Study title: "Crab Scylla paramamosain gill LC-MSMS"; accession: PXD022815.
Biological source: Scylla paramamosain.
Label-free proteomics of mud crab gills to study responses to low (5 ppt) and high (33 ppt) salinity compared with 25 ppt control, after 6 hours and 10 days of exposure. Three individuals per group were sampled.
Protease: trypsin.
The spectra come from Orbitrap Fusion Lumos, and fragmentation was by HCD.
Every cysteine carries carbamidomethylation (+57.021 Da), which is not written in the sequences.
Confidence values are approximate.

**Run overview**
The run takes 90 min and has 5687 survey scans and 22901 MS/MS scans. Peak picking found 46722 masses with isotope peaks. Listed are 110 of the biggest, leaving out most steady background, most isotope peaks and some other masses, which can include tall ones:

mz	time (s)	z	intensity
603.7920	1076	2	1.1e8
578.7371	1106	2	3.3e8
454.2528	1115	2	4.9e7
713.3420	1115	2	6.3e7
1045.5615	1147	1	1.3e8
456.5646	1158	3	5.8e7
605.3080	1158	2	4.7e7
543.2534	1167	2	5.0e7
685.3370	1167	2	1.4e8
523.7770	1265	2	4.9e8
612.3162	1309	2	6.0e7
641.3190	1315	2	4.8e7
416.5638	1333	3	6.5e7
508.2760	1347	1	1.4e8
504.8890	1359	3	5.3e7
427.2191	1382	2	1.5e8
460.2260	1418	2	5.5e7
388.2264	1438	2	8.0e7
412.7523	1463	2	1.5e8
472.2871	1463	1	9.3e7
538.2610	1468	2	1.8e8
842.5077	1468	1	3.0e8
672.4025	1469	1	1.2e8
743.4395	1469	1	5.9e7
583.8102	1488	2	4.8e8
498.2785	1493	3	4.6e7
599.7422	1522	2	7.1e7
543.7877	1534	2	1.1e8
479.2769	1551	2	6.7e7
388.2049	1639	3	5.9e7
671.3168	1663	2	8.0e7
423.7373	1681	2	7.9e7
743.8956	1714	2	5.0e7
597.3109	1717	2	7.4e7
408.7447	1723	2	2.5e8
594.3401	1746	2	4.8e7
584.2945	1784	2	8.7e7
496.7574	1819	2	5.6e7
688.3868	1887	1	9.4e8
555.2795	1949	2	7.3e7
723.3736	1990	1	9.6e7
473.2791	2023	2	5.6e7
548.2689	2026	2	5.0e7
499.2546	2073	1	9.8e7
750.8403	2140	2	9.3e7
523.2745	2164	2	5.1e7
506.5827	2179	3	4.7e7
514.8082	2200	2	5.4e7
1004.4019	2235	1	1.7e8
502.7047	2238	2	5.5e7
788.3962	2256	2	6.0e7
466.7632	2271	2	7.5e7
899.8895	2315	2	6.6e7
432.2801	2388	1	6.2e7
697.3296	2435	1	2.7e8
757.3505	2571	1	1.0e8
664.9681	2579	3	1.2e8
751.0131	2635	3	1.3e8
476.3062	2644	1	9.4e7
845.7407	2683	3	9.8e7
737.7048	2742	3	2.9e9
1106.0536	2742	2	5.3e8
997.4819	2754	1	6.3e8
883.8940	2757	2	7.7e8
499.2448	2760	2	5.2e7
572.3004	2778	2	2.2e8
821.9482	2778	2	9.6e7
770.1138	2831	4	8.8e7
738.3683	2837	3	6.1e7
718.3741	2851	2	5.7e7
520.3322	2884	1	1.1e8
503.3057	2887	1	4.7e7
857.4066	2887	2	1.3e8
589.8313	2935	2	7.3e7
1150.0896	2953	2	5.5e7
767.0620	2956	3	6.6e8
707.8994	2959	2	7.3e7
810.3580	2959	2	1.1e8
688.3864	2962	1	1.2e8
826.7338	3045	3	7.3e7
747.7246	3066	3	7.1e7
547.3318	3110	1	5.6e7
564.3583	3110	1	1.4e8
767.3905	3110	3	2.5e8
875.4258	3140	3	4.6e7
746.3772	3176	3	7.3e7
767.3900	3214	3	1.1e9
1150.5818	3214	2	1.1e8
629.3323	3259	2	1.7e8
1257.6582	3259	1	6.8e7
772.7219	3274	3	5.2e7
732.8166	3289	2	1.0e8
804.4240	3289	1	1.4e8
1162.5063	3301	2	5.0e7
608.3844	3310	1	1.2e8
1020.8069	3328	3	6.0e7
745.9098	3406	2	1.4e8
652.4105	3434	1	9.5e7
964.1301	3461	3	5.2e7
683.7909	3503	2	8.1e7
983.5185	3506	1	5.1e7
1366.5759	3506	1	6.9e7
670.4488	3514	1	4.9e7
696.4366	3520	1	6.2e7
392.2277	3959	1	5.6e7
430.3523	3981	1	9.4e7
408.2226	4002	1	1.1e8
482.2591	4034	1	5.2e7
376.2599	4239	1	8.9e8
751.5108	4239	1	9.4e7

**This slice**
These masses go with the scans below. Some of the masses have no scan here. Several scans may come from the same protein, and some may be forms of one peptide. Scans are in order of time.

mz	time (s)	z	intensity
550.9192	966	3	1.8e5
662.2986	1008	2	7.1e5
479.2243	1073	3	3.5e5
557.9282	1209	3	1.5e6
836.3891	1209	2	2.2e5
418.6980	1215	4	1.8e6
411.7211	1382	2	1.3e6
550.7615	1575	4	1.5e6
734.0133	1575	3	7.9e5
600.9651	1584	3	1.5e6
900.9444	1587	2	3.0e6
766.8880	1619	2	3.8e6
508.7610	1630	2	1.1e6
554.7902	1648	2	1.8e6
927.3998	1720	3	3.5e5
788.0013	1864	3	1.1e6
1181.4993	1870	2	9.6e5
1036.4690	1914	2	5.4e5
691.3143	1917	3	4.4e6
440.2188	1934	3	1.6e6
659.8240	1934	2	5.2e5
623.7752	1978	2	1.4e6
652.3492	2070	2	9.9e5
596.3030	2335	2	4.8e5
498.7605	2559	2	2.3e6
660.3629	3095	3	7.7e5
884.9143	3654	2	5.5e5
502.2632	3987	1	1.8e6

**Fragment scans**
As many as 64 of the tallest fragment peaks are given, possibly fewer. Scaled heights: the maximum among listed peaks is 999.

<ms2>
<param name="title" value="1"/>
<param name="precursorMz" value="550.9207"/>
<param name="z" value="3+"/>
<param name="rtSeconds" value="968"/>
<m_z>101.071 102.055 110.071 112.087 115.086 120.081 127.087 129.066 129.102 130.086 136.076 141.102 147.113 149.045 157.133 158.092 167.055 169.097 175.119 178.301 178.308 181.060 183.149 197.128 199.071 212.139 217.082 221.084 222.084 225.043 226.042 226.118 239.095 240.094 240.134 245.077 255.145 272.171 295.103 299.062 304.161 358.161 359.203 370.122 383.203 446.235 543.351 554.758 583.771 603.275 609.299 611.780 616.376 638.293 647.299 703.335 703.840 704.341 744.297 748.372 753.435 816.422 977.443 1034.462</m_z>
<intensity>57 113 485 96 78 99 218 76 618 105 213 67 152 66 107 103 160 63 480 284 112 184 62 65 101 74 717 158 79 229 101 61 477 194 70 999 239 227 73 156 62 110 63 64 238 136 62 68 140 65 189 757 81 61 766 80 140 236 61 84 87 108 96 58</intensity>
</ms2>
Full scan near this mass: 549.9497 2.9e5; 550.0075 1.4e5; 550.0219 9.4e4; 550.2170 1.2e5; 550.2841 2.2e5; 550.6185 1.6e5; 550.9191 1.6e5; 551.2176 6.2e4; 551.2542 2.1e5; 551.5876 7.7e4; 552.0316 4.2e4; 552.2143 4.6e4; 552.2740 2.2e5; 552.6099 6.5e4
Peaks accounted for: 175.119 is y1, 272.171 is y2, 359.203 is y3, 446.235 is y4, 609.299 is y5, 383.203 is y6++, 554.758 is y11++, 611.780 is y13++, 647.299 is y14++, 703.840 is y15++, 245.077 is b2, 358.161 is b3, 158.092 is y1-NH3, 255.145 is y2-NH3, 748.372 is y6-NH3, 977.443 is y9-NH3, 1034.462 is y10-NH3, 638.293 is y14-H2O++, 217.082 is a2, 101.071 is int. AG-CO, 129.066 is int. AG, 102.055 is E immonium, 112.087 is R-NH3 immonium, 136.076 is Y immonium, 704.341 is y15++ isotope
Hits:
  DELAGGGGGGDRYSSPR (very high, 99%)

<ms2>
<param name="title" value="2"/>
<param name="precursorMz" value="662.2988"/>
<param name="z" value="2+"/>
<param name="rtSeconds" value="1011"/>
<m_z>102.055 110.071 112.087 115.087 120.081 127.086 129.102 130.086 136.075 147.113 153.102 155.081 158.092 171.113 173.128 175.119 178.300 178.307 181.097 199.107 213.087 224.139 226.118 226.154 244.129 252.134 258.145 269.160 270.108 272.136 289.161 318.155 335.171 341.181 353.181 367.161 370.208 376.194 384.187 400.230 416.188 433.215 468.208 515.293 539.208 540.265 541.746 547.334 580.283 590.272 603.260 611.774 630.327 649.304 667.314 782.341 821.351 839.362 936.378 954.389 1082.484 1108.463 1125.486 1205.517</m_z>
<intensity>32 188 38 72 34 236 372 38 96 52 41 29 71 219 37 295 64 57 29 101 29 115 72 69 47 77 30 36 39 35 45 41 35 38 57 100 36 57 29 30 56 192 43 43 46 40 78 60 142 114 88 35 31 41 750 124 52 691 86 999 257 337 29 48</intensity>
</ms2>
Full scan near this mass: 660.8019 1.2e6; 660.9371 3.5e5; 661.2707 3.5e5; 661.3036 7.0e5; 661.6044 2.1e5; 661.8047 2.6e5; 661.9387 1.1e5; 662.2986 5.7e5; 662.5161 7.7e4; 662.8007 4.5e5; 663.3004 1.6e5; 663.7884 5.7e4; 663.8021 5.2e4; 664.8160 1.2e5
Peaks accounted for: 175.119 is y1, 289.161 is y3, 376.194 is y4, 433.215 is y5, 580.283 is y6, 667.314 is y7, 782.341 is y8, 839.362 is y9, 954.389 is y10, 1125.486 is y11, 611.774 is y12++, 199.107 is b2, 370.208 is b3, 158.092 is y1-NH3, 272.136 is y3-NH3, 416.188 is y5-NH3, 649.304 is y7-H2O, 821.351 is y9-H2O, 936.378 is y10-H2O, 1108.463 is y11-NH3, 1205.517 is y12-NH3, 603.260 is y12-NH3++, 181.097 is b2-H2O, 353.181 is b3-NH3, 468.208 is b4-NH3, 171.113 is a2, 269.160 is int. PK[Carbamyl], 384.187 is int. PK[Carbamyl]D, 112.087 is R-NH3 immonium, 120.081 is F immonium
Hits:
  TPK[Carbamyl]DGDSFGSGGR (high, 90%)

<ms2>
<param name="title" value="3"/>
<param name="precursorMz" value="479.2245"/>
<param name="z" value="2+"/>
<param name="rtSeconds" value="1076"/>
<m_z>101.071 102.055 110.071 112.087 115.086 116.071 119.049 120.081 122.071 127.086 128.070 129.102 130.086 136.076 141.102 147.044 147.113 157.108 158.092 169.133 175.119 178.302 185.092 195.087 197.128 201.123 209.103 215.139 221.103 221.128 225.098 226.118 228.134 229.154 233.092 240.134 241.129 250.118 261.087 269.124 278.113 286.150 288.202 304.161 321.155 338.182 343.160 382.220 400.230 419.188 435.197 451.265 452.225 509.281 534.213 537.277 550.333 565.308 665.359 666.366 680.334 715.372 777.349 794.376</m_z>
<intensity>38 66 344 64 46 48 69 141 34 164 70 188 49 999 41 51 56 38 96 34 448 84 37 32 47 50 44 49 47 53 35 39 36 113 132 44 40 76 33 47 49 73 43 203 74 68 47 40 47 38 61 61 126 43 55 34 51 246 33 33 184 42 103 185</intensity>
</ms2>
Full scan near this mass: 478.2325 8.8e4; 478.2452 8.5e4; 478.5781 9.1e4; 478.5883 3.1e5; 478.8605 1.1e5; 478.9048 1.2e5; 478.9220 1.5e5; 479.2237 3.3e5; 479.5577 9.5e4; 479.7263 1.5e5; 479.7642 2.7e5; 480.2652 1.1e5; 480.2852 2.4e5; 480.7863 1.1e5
Peaks accounted for: 175.119 is y1, 338.182 is y2, 452.225 is y3, 565.308 is y4, 680.334 is y5, 794.376 is y6, 278.113 is b2, 157.108 is y1-H2O, 158.092 is y1-NH3, 321.155 is y2-NH3, 435.197 is y3-NH3, 777.349 is y6-NH3, 261.087 is b2-NH3, 250.118 is a2, 228.134 is int. LN, 343.160 is int. NDL, 112.087 is R-NH3 immonium, 136.076 is Y immonium
Hits:
  YNDLNYR (very high, 98%)

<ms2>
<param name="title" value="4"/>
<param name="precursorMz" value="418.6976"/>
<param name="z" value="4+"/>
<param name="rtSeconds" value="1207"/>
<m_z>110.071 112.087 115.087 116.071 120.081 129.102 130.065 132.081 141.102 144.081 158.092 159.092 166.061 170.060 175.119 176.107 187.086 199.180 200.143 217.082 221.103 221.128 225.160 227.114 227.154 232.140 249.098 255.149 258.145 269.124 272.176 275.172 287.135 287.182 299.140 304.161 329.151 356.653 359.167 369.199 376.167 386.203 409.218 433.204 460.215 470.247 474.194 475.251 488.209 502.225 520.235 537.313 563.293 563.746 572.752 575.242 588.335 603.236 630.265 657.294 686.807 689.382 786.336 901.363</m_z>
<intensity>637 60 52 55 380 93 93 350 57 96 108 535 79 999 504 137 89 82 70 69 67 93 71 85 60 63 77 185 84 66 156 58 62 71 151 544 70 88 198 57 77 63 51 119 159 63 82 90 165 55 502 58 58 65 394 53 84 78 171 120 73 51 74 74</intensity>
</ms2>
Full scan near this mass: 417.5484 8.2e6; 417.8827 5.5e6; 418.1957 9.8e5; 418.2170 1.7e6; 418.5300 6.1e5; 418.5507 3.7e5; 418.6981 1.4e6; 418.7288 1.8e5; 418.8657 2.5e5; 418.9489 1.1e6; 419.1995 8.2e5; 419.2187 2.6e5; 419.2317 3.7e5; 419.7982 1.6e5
Peaks accounted for: 175.119 is y1, 304.161 is y2, 433.204 is y3, 520.235 is y4, 657.294 is y5, 329.151 is y5++, 786.336 is y6, 901.363 is y7, 572.752 is y9++, 630.265 is y10++, 686.807 is y11++, 158.092 is y1-NH3, 287.135 is y2-NH3, 502.225 is y4-H2O, 563.746 is y9-H2O++, 272.176 is a2, 217.082 is int. SE, 359.167 is int. DSR, 474.194 is int. DSRD, 488.209 is int. SRDE, 110.071 is H immonium, 112.087 is R-NH3 immonium, 159.092 is W immonium
Hits:
  WIIDSRDEHSEER (very high, 99%)

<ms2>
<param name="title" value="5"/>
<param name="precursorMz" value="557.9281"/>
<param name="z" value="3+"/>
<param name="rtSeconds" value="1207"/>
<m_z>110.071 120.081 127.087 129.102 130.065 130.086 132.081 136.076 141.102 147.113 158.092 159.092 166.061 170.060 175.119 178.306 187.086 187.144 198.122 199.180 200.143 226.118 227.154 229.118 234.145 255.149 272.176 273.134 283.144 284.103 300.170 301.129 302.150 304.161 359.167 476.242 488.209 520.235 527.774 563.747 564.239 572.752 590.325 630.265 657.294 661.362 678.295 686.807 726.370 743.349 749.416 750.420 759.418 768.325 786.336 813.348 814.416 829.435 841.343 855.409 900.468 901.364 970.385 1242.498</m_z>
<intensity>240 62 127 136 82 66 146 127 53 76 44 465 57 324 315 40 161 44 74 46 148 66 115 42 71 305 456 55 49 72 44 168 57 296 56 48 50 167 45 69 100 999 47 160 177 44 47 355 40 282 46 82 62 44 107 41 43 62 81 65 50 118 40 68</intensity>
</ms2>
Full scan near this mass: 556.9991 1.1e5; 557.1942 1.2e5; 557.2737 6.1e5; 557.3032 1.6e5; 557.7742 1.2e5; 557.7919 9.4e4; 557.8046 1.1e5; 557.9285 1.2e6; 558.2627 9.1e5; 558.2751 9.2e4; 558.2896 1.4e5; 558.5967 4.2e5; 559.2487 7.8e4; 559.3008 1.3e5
Same neutral mass as scan 4, at another charge and at about the same time. The peaks in common include scan 4's y2, y4, y5, y6, y7, y9++, y10++ and y11++.
Peaks accounted for: 175.119 is y1, 304.161 is y2, 520.235 is y4, 657.294 is y5, 786.336 is y6, 901.364 is y7, 572.752 is y9++, 630.265 is y10++, 686.807 is y11++, 743.349 is y12++, 300.170 is b2, 158.092 is y1-NH3, 768.325 is y6-H2O, 563.747 is y9-H2O++, 564.239 is y9-NH3++, 1242.498 is y10-NH3, 678.295 is y11-NH3++, 272.176 is a2, 229.118 is int. ID, 359.167 is int. DSR, 488.209 is int. SRDE, 110.071 is H immonium, 159.092 is W immonium
Hits:
  WIIDSRDEHSEER (very high, 99%)

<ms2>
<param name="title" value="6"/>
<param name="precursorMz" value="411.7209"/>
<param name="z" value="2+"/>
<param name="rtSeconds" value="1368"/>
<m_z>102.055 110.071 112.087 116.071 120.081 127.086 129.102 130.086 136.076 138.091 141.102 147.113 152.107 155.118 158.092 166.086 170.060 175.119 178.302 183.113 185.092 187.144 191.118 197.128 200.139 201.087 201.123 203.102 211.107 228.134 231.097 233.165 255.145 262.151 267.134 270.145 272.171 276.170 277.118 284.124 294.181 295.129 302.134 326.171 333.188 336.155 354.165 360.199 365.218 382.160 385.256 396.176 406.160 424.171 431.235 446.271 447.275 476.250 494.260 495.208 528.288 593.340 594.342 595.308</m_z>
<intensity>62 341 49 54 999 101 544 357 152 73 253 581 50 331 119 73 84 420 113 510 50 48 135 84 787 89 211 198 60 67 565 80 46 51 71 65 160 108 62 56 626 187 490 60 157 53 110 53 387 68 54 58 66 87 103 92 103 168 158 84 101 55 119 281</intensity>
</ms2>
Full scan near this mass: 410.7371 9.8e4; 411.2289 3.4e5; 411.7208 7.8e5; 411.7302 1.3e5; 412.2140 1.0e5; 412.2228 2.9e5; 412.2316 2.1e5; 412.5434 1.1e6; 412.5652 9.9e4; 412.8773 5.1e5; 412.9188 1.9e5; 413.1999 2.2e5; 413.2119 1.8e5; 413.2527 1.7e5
Peaks accounted for: 147.113 is y1, 294.181 is y2, 365.218 is y3, 494.260 is y4, 595.308 is y5, 228.134 is b2, 129.102 is y1-H2O, 130.086 is y1-NH3, 276.170 is y2-H2O, 476.250 is y4-H2O, 211.107 is b2-NH3, 200.139 is a2, 284.124 is int. TEA-H2O, 302.134 is int. TEA, 102.055 is E immonium, 120.081 is F immonium
Hits:
  NLTEAFK (very high, 99%)

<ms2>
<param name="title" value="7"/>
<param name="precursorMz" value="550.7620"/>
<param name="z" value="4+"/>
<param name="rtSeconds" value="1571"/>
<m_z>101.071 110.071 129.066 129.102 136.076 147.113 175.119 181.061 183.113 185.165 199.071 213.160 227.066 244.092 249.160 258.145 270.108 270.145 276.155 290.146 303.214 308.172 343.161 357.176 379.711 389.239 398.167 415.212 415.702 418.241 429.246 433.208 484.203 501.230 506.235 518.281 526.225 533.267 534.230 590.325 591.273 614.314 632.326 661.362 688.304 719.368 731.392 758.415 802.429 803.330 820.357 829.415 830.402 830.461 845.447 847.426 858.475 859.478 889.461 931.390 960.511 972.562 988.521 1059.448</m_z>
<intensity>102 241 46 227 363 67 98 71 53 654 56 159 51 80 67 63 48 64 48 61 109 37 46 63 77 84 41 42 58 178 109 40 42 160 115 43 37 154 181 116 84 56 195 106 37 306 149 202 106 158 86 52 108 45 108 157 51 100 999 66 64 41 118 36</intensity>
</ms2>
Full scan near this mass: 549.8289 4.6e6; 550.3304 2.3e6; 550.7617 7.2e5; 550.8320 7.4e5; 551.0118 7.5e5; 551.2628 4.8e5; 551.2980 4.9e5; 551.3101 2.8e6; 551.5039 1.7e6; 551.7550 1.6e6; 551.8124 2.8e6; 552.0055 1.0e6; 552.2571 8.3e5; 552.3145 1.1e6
Peaks accounted for: 147.113 is y1, 303.214 is y2, 418.241 is y3, 533.267 is y4, 719.368 is y6, 847.426 is y7, 960.511 is y8, 129.102 is y1-H2O, 829.415 is y7-H2O, 830.402 is y7-NH3, 415.212 is y7-H2O++, 415.702 is y7-NH3++, 227.066 is b2-H2O, 534.230 is b5-H2O, 688.304 is b7-H2O, 803.330 is b8-H2O, 931.390 is b9-H2O, 1059.448 is b10-H2O, 270.108 is int. PGD, 308.172 is int. GLH, 398.167 is int. PGDQ, 526.225 is int. PGDQQ, 101.071 is Q immonium, 110.071 is H immonium, 136.076 is Y immonium
Hits:
  EDGLHPGDQQYLQSVDDRK (high, 90%)
Probably co-isolated: LVSAVNEIEK (2+), giving 213.160 is b2, 276.155 is y2, 389.239 is y3, 518.281 is y4, 632.326 is y5, 731.392 is y6, 802.429 is y7, 889.461 is y8

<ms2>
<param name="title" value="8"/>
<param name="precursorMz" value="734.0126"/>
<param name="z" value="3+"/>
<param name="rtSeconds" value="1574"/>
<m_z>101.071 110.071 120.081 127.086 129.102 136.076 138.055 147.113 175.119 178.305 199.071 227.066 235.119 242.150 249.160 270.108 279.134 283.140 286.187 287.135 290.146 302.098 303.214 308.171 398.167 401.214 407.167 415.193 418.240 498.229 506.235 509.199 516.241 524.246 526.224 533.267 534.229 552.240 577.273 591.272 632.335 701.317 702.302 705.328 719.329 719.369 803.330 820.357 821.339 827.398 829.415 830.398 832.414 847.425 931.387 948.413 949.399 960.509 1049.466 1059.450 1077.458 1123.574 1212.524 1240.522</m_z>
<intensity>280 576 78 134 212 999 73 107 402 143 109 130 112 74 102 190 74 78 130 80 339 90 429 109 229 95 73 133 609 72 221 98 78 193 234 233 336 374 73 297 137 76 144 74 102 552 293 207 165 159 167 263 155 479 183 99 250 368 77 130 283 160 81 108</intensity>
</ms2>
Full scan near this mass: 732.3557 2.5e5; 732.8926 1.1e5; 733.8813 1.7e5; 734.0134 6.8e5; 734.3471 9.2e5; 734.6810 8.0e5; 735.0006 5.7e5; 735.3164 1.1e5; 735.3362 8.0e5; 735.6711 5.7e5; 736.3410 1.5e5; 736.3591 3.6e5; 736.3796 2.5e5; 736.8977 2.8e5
The same neutral mass as scan 7, at another charge and at about the same time. Recurring here: that scan's y1, y2, y3, y4, y6, y7 and y8.
Peaks accounted for: 147.113 is y1, 303.214 is y2, 418.240 is y3, 533.267 is y4, 632.335 is y5, 719.369 is y6, 847.425 is y7, 960.509 is y8, 1123.574 is y9, 302.098 is b3, 552.240 is b5, 821.339 is b8, 949.399 is b9, 1077.458 is b10, 1240.522 is b11, 129.102 is y1-H2O, 286.187 is y2-NH3, 401.214 is y3-NH3, 516.241 is y4-NH3, 829.415 is y7-H2O, 830.398 is y7-NH3, 227.066 is b2-H2O, 534.229 is b5-H2O, 803.330 is b8-H2O, 931.387 is b9-H2O, 1059.450 is b10-H2O, 524.246 is a5, 1049.466 is a10, 1212.524 is a11, 235.119 is int. HP, 242.150 is int. LQ, 270.108 is int. PGD, 308.171 is int. GLH, 398.167 is int. PGDQ, 407.167 is int. HPGD, 526.224 is int. PGDQQ, 101.071 is Q immonium, 110.071 is H immonium, 136.076 is Y immonium
Hits:
  EDGLHPGDQQYLQSVDDRK (very high, 99%)

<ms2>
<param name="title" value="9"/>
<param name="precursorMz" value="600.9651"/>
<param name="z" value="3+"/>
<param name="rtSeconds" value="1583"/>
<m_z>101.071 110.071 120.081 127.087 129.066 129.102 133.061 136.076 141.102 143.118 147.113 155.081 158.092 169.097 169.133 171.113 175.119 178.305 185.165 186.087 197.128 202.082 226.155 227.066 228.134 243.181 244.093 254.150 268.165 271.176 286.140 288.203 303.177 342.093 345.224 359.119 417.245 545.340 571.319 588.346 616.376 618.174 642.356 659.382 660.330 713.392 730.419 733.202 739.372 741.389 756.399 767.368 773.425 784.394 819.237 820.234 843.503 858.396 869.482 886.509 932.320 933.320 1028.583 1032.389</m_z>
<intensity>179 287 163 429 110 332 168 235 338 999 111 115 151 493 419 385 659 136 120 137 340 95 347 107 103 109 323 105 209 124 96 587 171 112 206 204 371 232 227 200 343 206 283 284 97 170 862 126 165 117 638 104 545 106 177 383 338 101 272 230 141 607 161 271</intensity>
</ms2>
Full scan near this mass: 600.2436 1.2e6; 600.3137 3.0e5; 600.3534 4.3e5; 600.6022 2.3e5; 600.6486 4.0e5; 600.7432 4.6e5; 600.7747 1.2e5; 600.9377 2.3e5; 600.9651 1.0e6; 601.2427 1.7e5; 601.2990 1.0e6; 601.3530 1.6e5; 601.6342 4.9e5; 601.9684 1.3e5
Peaks accounted for: 175.119 is y1, 288.203 is y2, 417.245 is y3, 588.346 is y4, 659.382 is y5, 773.425 is y6, 886.509 is y7, 171.113 is b2, 286.140 is b3, 158.092 is y1-NH3, 271.176 is y2-NH3, 571.319 is y4-NH3, 642.356 is y5-NH3, 756.399 is y6-NH3, 869.482 is y7-NH3, 143.118 is a2, 359.119 is int. DQD, 101.071 is Q immonium
Hits:
  AVDQDNSGQINAK[Carbamyl]ELR (high, 90%)

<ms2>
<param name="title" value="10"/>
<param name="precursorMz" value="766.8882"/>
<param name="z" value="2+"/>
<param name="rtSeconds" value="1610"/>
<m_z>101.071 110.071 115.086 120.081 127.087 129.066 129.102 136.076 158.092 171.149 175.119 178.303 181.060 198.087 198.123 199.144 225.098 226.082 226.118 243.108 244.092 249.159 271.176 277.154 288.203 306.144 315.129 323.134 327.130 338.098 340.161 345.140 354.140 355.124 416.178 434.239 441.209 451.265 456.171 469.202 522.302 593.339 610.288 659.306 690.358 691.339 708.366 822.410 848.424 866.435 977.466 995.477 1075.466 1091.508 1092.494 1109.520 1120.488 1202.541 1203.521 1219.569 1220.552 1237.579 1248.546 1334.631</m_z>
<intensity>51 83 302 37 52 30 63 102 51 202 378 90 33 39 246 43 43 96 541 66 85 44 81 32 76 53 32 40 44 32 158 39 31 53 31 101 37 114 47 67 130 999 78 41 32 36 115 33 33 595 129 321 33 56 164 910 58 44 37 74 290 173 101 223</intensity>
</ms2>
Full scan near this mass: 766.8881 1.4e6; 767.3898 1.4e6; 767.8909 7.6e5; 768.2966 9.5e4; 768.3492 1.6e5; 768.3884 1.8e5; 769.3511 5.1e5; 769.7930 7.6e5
Peaks accounted for: 175.119 is y1, 288.203 is y2, 451.265 is y3, 522.302 is y4, 593.339 is y5, 708.366 is y6, 866.435 is y8, 995.477 is y9, 1109.520 is y10, 1237.579 is y11, 1334.631 is y12, 199.144 is b2, 158.092 is y1-NH3, 271.176 is y2-NH3, 434.239 is y3-NH3, 690.358 is y6-H2O, 691.339 is y6-NH3, 848.424 is y8-H2O, 977.466 is y9-H2O, 1091.508 is y10-H2O, 1092.494 is y10-NH3, 1219.569 is y11-H2O, 1220.552 is y11-NH3, 610.288 is y11-H2O++, 659.306 is y12-NH3++, 171.149 is a2, 198.123 is int. PQ-CO, 226.082 is int. NE-H2O, 226.118 is int. PQ, 243.108 is int. QN, 244.092 is int. NE, 249.159 is int. YL-CO, 277.154 is int. YL, 306.144 is int. AAY, 315.129 is int. GDAA, 327.130 is int. NET-H2O, 340.161 is int. PQN, 345.140 is int. NET, 469.202 is int. PQNE, 101.071 is Q immonium, 136.076 is Y immonium
Hits:
  VVPQNETGDAAYLR (very high, 99%)

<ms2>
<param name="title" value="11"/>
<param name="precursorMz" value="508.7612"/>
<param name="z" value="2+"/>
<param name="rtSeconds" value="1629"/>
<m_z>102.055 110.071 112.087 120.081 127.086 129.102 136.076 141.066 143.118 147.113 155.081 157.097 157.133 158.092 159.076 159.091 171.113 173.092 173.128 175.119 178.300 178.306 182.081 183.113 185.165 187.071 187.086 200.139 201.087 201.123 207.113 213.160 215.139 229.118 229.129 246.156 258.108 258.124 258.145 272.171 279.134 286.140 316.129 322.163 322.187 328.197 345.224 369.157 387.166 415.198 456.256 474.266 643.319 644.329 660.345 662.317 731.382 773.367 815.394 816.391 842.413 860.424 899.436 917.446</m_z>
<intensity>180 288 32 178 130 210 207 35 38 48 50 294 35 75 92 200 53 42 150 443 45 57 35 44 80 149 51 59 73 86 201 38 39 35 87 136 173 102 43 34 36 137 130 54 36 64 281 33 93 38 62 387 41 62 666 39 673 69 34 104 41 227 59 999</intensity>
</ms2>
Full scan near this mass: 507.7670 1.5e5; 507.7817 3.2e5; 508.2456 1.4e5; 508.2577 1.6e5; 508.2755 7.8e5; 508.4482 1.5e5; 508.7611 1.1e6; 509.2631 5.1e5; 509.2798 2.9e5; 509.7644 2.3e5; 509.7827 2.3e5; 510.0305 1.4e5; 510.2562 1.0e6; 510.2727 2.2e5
Peaks accounted for: 175.119 is y1, 246.156 is y2, 345.224 is y3, 474.266 is y4, 660.345 is y5, 731.382 is y6, 860.424 is y7, 917.446 is y8, 157.097 is b2, 286.140 is b3, 158.092 is y1-NH3, 229.129 is y2-NH3, 328.197 is y3-NH3, 456.256 is y4-H2O, 643.319 is y5-NH3, 322.163 is y5-NH3++, 899.436 is y8-H2O, 129.102 is a2, 258.145 is a3, 143.118 is int. VA-CO, 159.076 is int. GE-CO, 171.113 is int. VA, 173.092 is int. EA-CO, 187.071 is int. GE, 201.087 is int. EA, 201.123 is int. EV-CO, 229.118 is int. EV, 258.108 is int. GEA, 258.124 is int. AW, 316.129 is int. WE, 369.157 is int. EAW-H2O, 387.166 is int. EAW, 415.198 is int. WEV, 102.055 is E immonium, 112.087 is R-NH3 immonium, 159.091 is W immonium
Hits:
  VGEAWEVAR (very high, 99%)

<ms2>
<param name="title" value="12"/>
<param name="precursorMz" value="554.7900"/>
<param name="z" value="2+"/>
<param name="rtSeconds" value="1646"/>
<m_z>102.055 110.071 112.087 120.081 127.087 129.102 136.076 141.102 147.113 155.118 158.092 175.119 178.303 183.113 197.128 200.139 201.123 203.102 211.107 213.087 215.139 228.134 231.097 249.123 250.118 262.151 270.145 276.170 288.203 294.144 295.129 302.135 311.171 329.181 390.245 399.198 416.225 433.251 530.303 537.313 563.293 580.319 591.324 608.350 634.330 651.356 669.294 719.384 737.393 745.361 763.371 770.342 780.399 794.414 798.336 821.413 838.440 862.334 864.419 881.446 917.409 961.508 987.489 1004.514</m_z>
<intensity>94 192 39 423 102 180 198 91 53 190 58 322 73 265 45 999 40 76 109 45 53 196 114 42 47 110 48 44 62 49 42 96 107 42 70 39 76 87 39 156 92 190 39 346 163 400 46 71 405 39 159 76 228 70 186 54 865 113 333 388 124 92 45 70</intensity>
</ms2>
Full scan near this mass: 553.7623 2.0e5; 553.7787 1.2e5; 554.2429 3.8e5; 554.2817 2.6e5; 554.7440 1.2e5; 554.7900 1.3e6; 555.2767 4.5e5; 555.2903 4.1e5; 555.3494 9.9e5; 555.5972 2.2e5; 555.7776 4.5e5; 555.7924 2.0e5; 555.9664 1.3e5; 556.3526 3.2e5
Relative to scan 6, this peptide measures about 286.14 Da heavier. Recurring here: scan 6's b2. Shifted by that mass: scan 6's y1 to 433.251 (y3 here), y2 to 580.319 (y4 here), y3 to 651.356 (y5 here), y4 to 780.399 (y6 here), y5 to 881.446 (y7 here).
Peaks accounted for: 175.119 is y1, 262.151 is y2, 433.251 is y3, 580.319 is y4, 651.356 is y5, 780.399 is y6, 881.446 is y7, 228.134 is b2, 329.181 is b3, 158.092 is y1-NH3, 416.225 is y3-NH3, 563.293 is y4-NH3, 634.330 is y5-NH3, 763.371 is y6-NH3, 864.419 is y7-NH3, 211.107 is b2-NH3, 311.171 is b3-H2O, 200.139 is a2, 197.128 is int. LT-H2O, 203.102 is int. TE-CO, 213.087 is int. TE-H2O, 215.139 is int. LT, 231.097 is int. TE, 302.135 is int. TEA, 102.055 is E immonium, 112.087 is R-NH3 immonium, 120.081 is F immonium
Hits:
  NLTEAFK[Carbamyl]SR (high, 90%)

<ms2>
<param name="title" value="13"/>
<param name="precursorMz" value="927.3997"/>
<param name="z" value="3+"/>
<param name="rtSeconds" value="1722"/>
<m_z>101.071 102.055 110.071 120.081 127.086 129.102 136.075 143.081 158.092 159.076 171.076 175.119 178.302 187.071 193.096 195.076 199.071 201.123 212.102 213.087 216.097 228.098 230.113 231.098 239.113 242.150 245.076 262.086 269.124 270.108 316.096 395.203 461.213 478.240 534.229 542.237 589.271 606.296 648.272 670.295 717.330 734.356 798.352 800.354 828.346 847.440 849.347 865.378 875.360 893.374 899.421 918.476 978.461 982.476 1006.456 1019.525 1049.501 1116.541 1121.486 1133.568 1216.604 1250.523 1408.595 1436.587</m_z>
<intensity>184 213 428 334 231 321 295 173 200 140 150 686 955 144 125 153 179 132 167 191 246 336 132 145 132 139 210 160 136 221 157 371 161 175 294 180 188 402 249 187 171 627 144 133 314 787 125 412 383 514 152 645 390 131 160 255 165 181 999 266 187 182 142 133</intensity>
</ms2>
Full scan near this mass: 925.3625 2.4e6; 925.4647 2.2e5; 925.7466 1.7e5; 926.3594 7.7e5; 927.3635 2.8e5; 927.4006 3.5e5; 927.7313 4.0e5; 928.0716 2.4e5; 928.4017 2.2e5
Peaks accounted for: 175.119 is y1, 395.203 is y3, 542.237 is y4, 670.295 is y5, 798.352 is y6, 982.476 is y8, 534.229 is b4, 648.272 is b5, 893.374 is b8, 1006.456 is b9, 1121.486 is b10, 1250.523 is b11, 1436.587 is b13, 158.092 is y1-NH3, 478.240 is y4-CH4SO, 606.296 is y5-CH4SO, 734.356 is y6-CH4SO, 847.440 is y7-CH4SO, 918.476 is y8-CH4SO, 1019.525 is y9-CH4SO, 1133.568 is y10-CH4SO, 875.360 is b8-H2O, 865.378 is a8, 978.461 is a9, 1408.595 is a13, 101.071 is Q immonium, 102.055 is E immonium, 120.081 is F immonium, 136.075 is Y immonium
Hits:
  FDRDNSGTIDEGEM[Oxidation]NTALQQM[Oxidation]GYR (very high, 99%)

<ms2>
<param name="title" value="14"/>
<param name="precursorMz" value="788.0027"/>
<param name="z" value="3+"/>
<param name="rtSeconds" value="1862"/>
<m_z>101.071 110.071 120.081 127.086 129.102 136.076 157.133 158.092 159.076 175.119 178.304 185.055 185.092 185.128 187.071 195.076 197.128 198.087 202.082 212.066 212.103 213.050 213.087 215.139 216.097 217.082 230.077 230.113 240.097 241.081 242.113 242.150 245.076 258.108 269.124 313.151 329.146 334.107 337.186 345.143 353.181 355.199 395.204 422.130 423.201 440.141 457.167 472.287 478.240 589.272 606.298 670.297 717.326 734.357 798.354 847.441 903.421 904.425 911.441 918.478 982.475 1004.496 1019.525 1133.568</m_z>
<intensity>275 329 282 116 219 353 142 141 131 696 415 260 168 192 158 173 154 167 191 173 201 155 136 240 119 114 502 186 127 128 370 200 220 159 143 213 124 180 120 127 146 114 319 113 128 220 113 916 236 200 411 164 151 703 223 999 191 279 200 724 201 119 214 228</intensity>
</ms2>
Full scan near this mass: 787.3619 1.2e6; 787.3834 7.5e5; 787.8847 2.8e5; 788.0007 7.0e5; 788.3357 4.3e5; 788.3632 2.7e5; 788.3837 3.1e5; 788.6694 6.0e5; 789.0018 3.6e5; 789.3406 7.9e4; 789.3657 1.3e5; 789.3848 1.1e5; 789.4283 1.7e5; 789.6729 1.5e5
Against scan 13, the neutral mass is about 418.19 Da lighter. Shared peaks include scan 13's y1, y3, y5, y6 and y8. Shifted by that mass: scan 13's b5 to 230.077 (b2 here).
Peaks accounted for: 175.119 is y1, 395.204 is y3, 670.297 is y5, 798.354 is y6, 911.441 is y7, 982.475 is y8, 230.077 is b2, 158.092 is y1-NH3, 478.240 is y4-CH4SO, 606.298 is y5-CH4SO, 734.357 is y6-CH4SO, 847.441 is y7-CH4SO, 918.478 is y8-CH4SO, 1019.525 is y9-CH4SO, 1133.568 is y10-CH4SO, 212.066 is b2-H2O, 213.050 is b2-NH3, 457.167 is b5-H2O, 202.082 is a2, 334.107 is int. GEM[Oxidation], 101.071 is Q immonium, 136.076 is Y immonium
Hits:
  DNSGTIDEGEM[Oxidation]NTALQQM[Oxidation]GYR (high, 90%)

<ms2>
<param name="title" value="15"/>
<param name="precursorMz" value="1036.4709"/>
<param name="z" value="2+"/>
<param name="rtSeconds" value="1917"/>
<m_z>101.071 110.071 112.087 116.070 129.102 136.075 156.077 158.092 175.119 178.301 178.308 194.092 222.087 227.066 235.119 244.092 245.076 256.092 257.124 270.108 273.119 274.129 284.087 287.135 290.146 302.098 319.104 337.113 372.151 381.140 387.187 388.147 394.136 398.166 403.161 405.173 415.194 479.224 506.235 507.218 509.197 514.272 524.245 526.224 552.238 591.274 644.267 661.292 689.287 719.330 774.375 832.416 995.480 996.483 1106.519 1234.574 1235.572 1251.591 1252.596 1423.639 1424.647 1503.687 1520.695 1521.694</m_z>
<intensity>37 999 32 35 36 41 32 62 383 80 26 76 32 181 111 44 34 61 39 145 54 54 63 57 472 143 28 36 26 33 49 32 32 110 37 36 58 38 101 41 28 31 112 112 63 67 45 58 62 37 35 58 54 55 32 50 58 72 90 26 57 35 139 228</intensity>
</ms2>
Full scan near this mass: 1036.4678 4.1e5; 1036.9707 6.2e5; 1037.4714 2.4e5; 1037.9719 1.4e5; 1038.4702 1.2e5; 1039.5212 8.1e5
Compared with scan 8, the neutral mass is about 128.09 Da lighter. Shared peaks include that scan's b3 and b5. Shifted by that mass: scan 8's y2 to 175.119 (y1 here), y3 to 290.146 (y2 here), y4 to 405.173 (y3 here), y6 to 591.274 (y5 here), y7 to 719.330 (y6 here).
Peaks accounted for: 175.119 is y1, 290.146 is y2, 405.173 is y3, 591.274 is y5, 719.330 is y6, 832.416 is y7, 995.480 is y8, 1251.591 is y10, 1423.639 is y12, 1520.695 is y13, 245.076 is b2, 302.098 is b3, 552.238 is b5, 158.092 is y1-NH3, 273.119 is y2-NH3, 388.147 is y3-NH3, 1106.519 is y9-NH3, 1234.574 is y10-NH3, 227.066 is b2-H2O, 284.087 is b3-H2O, 524.245 is a5, 235.119 is int. HP, 244.092 is int. DQ, 257.124 is int. QQ, 270.108 is int. PGD, 372.151 is int. DQQ, 398.166 is int. PGDQ, 526.224 is int. PGDQQ, 689.287 is int. PGDQQY, 101.071 is Q immonium, 110.071 is H immonium, 112.087 is R-NH3 immonium, 136.075 is Y immonium, 996.483 is y8 isotope, 1235.572 is y10-NH3 isotope, 1252.596 is y10 isotope, 1521.694 is y13 isotope
Hits:
  EDGLHPGDQQYLQSVDDR (very high, 99%)

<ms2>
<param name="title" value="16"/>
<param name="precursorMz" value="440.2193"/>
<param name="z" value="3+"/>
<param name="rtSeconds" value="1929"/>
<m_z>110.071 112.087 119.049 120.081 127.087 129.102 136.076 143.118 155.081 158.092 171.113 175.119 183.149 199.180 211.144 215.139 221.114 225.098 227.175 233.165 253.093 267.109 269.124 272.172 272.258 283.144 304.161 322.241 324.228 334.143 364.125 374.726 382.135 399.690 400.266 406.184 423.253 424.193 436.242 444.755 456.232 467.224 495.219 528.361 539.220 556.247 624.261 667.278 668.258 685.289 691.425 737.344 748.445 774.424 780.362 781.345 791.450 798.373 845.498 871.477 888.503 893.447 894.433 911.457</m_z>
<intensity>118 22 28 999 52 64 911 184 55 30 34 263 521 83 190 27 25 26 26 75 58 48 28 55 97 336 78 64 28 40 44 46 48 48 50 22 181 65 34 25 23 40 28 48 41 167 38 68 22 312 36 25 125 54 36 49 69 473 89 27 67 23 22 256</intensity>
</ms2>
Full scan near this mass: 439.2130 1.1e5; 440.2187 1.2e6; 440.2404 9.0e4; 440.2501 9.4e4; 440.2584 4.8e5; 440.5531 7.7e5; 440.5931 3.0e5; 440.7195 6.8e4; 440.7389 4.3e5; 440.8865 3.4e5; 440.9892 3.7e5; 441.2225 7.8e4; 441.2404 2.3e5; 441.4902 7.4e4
Peaks accounted for: 175.119 is y1, 304.161 is y2, 221.114 is y3++, 556.247 is y4, 685.289 is y5, 798.373 is y6, 399.690 is y6++, 911.457 is y7, 456.232 is y7++, 158.092 is y1-NH3, 424.193 is y3-NH3, 539.220 is y4-NH3, 667.278 is y5-H2O, 668.258 is y5-NH3, 334.143 is y5-H2O++, 780.362 is y6-H2O, 781.345 is y6-NH3, 893.447 is y7-H2O, 894.433 is y7-NH3, 283.144 is a2, 183.149 is int. PL-CO, 199.180 is int. LL-CO, 211.144 is int. PL, 225.098 is int. DH-CO, 227.175 is int. LL, 253.093 is int. DH, 267.109 is int. HE, 324.228 is int. PLL, 364.125 is int. EDH-H2O, 382.135 is int. EDH, 495.219 is int. LEDH, 110.071 is H immonium, 112.087 is R-NH3 immonium, 120.081 is F immonium, 136.076 is Y immonium
Hits:
  FYPLLEDHER (very high, 99%)

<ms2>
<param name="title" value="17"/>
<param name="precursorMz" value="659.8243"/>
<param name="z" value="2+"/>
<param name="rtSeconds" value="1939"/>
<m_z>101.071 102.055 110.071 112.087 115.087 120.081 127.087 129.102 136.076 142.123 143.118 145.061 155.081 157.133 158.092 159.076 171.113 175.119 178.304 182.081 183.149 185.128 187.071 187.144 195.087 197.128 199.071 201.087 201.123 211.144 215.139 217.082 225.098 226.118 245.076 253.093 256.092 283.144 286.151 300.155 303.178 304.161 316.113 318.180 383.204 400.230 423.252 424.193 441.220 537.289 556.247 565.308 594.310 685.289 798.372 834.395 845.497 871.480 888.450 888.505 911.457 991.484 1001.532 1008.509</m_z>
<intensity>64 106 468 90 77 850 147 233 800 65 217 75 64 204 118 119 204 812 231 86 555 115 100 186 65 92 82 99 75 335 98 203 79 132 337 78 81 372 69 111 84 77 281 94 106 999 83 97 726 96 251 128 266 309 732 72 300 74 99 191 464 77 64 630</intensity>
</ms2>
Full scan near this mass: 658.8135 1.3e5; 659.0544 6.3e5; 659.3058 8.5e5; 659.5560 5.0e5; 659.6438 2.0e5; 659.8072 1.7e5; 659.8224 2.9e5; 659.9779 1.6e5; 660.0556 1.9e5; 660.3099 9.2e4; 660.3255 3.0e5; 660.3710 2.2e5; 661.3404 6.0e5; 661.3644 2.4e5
Same neutral mass as scan 16, in a different charge state and at about the same time. The peaks in common include that scan's y1, y2, y4, y5, y6 and y7.
Peaks accounted for: 175.119 is y1, 304.161 is y2, 441.220 is y3, 556.247 is y4, 685.289 is y5, 798.372 is y6, 911.457 is y7, 1008.509 is y8, 158.092 is y1-NH3, 286.151 is y2-H2O, 424.193 is y3-NH3, 991.484 is y8-NH3, 283.144 is a2, 183.149 is int. PL-CO, 211.144 is int. PL, 217.082 is int. ED-CO, 225.098 is int. DH-CO, 245.076 is int. ED, 253.093 is int. DH, 102.055 is E immonium, 110.071 is H immonium, 112.087 is R-NH3 immonium, 120.081 is F immonium, 136.076 is Y immonium
Hits:
  FYPLLEDHER (very high, 99%)

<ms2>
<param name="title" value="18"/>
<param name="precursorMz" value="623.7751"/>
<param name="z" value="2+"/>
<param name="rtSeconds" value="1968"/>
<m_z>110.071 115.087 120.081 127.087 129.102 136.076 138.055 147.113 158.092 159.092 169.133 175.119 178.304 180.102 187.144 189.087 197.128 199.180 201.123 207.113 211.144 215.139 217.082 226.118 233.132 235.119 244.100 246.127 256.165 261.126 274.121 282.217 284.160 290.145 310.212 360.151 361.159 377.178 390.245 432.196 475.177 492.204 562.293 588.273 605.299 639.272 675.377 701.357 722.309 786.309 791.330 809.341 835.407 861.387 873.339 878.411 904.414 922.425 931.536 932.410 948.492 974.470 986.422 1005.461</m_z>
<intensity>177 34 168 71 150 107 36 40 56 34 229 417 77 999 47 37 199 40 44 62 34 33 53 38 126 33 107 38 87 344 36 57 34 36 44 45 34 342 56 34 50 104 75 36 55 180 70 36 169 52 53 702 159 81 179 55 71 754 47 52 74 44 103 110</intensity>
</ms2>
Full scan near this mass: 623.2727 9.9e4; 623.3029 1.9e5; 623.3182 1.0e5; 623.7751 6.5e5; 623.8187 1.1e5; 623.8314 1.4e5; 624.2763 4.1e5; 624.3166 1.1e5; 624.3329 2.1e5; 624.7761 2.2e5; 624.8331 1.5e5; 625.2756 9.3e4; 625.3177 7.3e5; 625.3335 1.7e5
Peaks accounted for: 175.119 is y1, 290.145 is y2, 377.178 is y3, 492.204 is y4, 639.272 is y5, 786.309 is y6, 873.339 is y7, 986.422 is y8, 261.126 is b2, 158.092 is y1-NH3, 360.151 is y3-NH3, 475.177 is y4-NH3, 722.309 is y6-CH4SO, 809.341 is y7-CH4SO, 922.425 is y8-CH4SO, 197.128 is b2-CH4SO, 310.212 is b3-CH4SO, 233.132 is a2, 120.081 is F immonium
Hits:
  LM[Oxidation]ISM[Oxidation]FDSDR (very high, 99%)

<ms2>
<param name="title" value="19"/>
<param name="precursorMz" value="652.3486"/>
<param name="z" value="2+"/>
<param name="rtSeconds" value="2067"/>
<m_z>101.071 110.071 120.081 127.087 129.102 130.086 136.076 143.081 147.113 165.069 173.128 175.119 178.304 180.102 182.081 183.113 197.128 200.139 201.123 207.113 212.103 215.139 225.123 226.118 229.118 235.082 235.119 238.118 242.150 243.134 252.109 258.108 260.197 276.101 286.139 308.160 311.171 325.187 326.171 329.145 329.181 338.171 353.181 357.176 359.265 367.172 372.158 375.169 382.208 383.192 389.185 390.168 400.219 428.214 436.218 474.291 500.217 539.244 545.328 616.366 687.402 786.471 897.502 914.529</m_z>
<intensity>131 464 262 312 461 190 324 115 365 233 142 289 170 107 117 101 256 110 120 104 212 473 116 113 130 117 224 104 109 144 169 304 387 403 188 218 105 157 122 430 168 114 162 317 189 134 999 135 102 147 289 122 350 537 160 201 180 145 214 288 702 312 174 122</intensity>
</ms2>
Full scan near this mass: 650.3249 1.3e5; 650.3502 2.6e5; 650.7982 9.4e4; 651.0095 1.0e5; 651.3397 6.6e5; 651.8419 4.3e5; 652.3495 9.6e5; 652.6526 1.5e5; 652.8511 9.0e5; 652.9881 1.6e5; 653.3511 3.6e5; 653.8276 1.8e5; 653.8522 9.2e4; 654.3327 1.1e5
Peaks accounted for: 147.113 is y1, 260.197 is y2, 359.265 is y3, 474.291 is y4, 545.328 is y5, 616.366 is y6, 687.402 is y7, 786.471 is y8, 914.529 is y9, 243.134 is b2, 390.168 is b3, 129.102 is y1-H2O, 130.086 is y1-NH3, 897.502 is y9-NH3, 225.123 is b2-H2O, 326.171 is b3-CH4SO, 372.158 is b3-H2O, 500.217 is b4-H2O, 215.139 is a2, 242.150 is int. VAA, 258.108 is int. AAD, 286.139 is int. ADV, 329.145 is int. AAAD, 357.176 is int. AADV, 375.169 is int. M[Oxidation]QV, 389.185 is int. LM[Oxidation]Q, 101.071 is Q immonium
Hits:
  ELM[Oxidation]QVAAADVIK (very high, 99%)

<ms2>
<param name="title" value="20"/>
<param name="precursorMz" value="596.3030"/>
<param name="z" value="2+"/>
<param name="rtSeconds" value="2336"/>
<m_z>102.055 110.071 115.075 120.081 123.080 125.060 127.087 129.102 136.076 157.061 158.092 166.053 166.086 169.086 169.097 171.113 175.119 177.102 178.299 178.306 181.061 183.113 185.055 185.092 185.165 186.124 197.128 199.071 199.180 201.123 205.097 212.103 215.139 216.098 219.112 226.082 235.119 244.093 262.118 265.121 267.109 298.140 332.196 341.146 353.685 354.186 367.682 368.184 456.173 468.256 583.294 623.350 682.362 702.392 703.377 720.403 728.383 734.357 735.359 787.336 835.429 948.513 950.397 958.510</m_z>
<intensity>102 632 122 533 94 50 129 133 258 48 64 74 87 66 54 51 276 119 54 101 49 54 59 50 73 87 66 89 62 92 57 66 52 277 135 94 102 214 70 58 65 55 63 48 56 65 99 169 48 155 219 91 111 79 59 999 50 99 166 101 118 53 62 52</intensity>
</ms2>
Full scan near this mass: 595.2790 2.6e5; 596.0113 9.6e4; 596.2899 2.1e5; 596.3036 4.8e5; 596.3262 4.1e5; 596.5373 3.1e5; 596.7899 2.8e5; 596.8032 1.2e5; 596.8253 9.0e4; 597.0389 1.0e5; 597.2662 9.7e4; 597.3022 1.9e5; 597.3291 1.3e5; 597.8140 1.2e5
Peaks accounted for: 175.119 is y1, 623.350 is y5, 720.403 is y6, 835.429 is y7, 948.513 is y8, 244.093 is b2, 158.092 is y1-NH3, 702.392 is y6-H2O, 703.377 is y6-NH3, 226.082 is b2-H2O, 216.098 is a2, 102.055 is E immonium, 120.081 is F immonium
Hits:
  NEIDPSLTFR (very high, 99%)

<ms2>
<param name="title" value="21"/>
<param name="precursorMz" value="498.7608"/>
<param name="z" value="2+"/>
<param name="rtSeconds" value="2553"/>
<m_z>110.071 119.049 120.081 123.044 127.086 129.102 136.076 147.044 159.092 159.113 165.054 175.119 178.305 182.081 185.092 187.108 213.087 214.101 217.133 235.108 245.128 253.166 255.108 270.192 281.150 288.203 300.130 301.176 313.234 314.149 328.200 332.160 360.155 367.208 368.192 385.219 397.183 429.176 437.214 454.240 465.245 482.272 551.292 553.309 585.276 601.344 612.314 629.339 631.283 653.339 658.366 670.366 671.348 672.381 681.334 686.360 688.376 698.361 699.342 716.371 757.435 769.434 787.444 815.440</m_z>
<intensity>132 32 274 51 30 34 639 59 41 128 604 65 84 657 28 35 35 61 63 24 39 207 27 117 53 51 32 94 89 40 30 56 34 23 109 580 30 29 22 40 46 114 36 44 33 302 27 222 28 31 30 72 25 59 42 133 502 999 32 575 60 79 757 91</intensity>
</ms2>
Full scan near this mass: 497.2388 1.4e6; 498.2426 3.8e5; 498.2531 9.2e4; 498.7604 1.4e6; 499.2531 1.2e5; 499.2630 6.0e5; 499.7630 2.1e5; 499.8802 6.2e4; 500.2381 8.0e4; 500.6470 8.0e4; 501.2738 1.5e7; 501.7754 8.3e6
Peaks accounted for: 182.081 is y1, 281.150 is y2, 270.192 is b2, 385.219 is b3, 482.272 is b4, 629.339 is b5, 716.371 is b6, 815.440 is b7, 253.166 is b2-NH3, 367.208 is b3-H2O, 368.192 is b3-NH3, 465.245 is b4-NH3, 698.361 is b6-H2O, 699.342 is b6-NH3, 601.344 is a5, 688.376 is a6, 787.444 is a7, 159.113 is int. SV-CO, 185.092 is int. DP-CO, 187.108 is int. SV, 213.087 is int. DP, 217.133 is int. PF-CO, 235.108 is int. FS, 245.128 is int. PF, 314.149 is int. PFS-H2O, 332.160 is int. PFS, 360.155 is int. DPF, 120.081 is F immonium, 136.076 is Y immonium
Hits:
  LRDPFSVY (very high, 99%)

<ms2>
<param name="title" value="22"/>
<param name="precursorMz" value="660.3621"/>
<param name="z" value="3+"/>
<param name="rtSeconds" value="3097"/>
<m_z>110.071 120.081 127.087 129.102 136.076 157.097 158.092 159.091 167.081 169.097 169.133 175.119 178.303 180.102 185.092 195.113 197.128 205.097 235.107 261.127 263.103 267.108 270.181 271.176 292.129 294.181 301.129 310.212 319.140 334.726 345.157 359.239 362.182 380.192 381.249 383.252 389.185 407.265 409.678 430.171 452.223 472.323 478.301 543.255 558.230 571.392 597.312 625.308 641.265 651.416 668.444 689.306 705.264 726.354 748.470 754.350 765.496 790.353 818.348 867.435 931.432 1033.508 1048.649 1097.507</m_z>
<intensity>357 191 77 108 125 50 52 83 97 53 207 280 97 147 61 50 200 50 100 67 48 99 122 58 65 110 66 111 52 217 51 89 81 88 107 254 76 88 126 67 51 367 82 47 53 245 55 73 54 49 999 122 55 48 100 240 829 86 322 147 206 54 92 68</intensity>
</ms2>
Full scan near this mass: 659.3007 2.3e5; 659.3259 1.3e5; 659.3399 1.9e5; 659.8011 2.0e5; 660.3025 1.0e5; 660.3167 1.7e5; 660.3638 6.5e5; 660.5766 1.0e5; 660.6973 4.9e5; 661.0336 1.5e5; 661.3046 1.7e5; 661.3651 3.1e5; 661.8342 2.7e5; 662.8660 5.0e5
Peaks accounted for: 175.119 is y1, 359.239 is y3, 472.323 is y4, 571.392 is y5, 668.444 is y6, 334.726 is y6++, 765.496 is y7, 383.252 is y7++, 1048.649 is y10, 261.127 is b2, 389.185 is b3, 689.306 is b5, 345.157 is b5++, 818.348 is b6, 409.678 is b6++, 931.432 is b7, 158.092 is y1-NH3, 271.176 is y2-NH3, 651.416 is y6-NH3, 748.470 is y7-NH3, 197.128 is b2-CH4SO, 625.308 is b5-CH4SO, 754.350 is b6-CH4SO, 867.435 is b7-CH4SO, 1097.507 is b9-H2O, 790.353 is a6, 157.097 is int. PS-CO, 167.081 is int. PS-H2O, 185.092 is int. PS, 195.113 is int. PP, 267.108 is int. HE, 292.129 is int. QY, 294.181 is int. VPP, 301.129 is int. YH, 310.212 is int. PVL, 362.182 is int. HEL-H2O, 380.192 is int. HEL, 381.249 is int. PVLA, 407.265 is int. PPVL, 430.171 is int. YHE, 478.301 is int. PPVLA, 543.255 is int. YHEL, 558.230 is int. QYHE, 110.071 is H immonium, 136.076 is Y immonium
Hits:
  IM[Oxidation]QYHELPSVPPVLALR (very high, 99%)

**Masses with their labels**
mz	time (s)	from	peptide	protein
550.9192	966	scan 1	DELAGGGGGGDRYSSPR	RanBP2-type domain-containing protein (A0AAW0UFL2)
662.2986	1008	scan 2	TPK[Carbamyl]DGDSFGSGGR	RanBP2-type domain-containing protein (A0AAW0UFL2)
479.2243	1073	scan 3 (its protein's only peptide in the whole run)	YNDLNYR	beta-mannosidase (A0AAW0UAF3) (rests on one peptide)
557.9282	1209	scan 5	WIIDSRDEHSEER	Succinate dehydrogenase [ubiquinone] iron-sulfur subunit, mitochondrial (A0AAW0TAL2)
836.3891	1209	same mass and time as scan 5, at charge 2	WIIDSRDEHSEER	Succinate dehydrogenase [ubiquinone] iron-sulfur subunit, mitochondrial (A0AAW0TAL2)
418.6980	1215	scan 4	WIIDSRDEHSEER	Succinate dehydrogenase [ubiquinone] iron-sulfur subunit, mitochondrial (A0AAW0TAL2)
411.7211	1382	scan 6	NLTEAFK	EF-hand domain-containing protein (A0AAW0TUB6)
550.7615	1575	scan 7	EDGLHPGDQQYLQSVDDRK	Succinate dehydrogenase [ubiquinone] iron-sulfur subunit, mitochondrial (A0AAW0TAL2)
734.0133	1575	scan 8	EDGLHPGDQQYLQSVDDRK	Succinate dehydrogenase [ubiquinone] iron-sulfur subunit, mitochondrial (A0AAW0TAL2)
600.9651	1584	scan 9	AVDQDNSGQINAK[Carbamyl]ELR	EF-hand domain-containing protein (A0AAW0TUB6)
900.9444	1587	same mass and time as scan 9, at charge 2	AVDQDNSGQINAK[Carbamyl]ELR	EF-hand domain-containing protein (A0AAW0TUB6)
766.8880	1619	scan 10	VVPQNETGDAAYLR	3-beta hydroxysteroid dehydrogenase/isomerase domain-containing protein (A0AAW0UWJ0)
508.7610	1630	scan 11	VGEAWEVAR	Ketoreductase domain-containing protein (A0AAW0UNY0)
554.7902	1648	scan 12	NLTEAFK[Carbamyl]SR	EF-hand domain-containing protein (A0AAW0TUB6)
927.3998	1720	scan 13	FDRDNSGTIDEGEM[Oxidation]NTALQQM[Oxidation]GYR	EF-hand domain-containing protein (A0AAW0TUB6)
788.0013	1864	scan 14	DNSGTIDEGEM[Oxidation]NTALQQM[Oxidation]GYR	EF-hand domain-containing protein (A0AAW0TUB6)
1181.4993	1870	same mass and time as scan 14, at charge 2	DNSGTIDEGEM[Oxidation]NTALQQM[Oxidation]GYR	EF-hand domain-containing protein (A0AAW0TUB6)
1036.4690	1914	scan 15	EDGLHPGDQQYLQSVDDR	Succinate dehydrogenase [ubiquinone] iron-sulfur subunit, mitochondrial (A0AAW0TAL2)
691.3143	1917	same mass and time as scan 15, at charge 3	EDGLHPGDQQYLQSVDDR	Succinate dehydrogenase [ubiquinone] iron-sulfur subunit, mitochondrial (A0AAW0TAL2)
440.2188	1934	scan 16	FYPLLEDHER	3-beta hydroxysteroid dehydrogenase/isomerase domain-containing protein (A0AAW0UWJ0)
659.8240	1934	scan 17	FYPLLEDHER	3-beta hydroxysteroid dehydrogenase/isomerase domain-containing protein (A0AAW0UWJ0)
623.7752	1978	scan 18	LM[Oxidation]ISM[Oxidation]FDSDR	EF-hand domain-containing protein (A0AAW0TUB6)
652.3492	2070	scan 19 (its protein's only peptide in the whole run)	ELM[Oxidation]QVAAADVIK	Alpha-N-acetylglucosaminidase (A0AAW0ULL0) (rests on one peptide)
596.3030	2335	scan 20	NEIDPSLTFR	Succinate dehydrogenase [ubiquinone] iron-sulfur subunit, mitochondrial (A0AAW0TAL2)
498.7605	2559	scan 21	LRDPFSVY	Succinate dehydrogenase [ubiquinone] iron-sulfur subunit, mitochondrial (A0AAW0TAL2)
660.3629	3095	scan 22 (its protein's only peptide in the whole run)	IM[Oxidation]QYHELPSVPPVLALR	Uncharacterized protein (A0AAW0SXD7) (rests on one peptide)
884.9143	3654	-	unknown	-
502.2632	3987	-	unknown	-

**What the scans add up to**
- Scans 1 and 2: 2 peptides of RanBP2-type domain-containing protein (O3P69_004915, A0AAW0UFL2). These scans cover residues 124-136 and 177-193 of its 285 residues.
- Scans 4, 5, 7, 8, 15, 20 and 21: 5 peptides of Succinate dehydrogenase [ubiquinone] iron-sulfur subunit, mitochondrial (O3P69_009280, A0AAW0TAL2). These scans cover residues 99-108, 178-196, 236-248 and 252-259 of its 306 residues.
- Scans 6, 9, 12, 13, 14 and 18: 6 peptides of EF-hand domain-containing protein (O3P69_013043, A0AAW0TUB6). These scans cover residues 128-143, 161-170, 196-219 and 253-261 of its 285 residues.
- Scans 10, 16 and 17: 2 peptides of 3-beta hydroxysteroid dehydrogenase/isomerase domain-containing protein (O3P69_000563, A0AAW0UWJ0). These scans cover residues 218-231 and 355-364 of its 436 residues.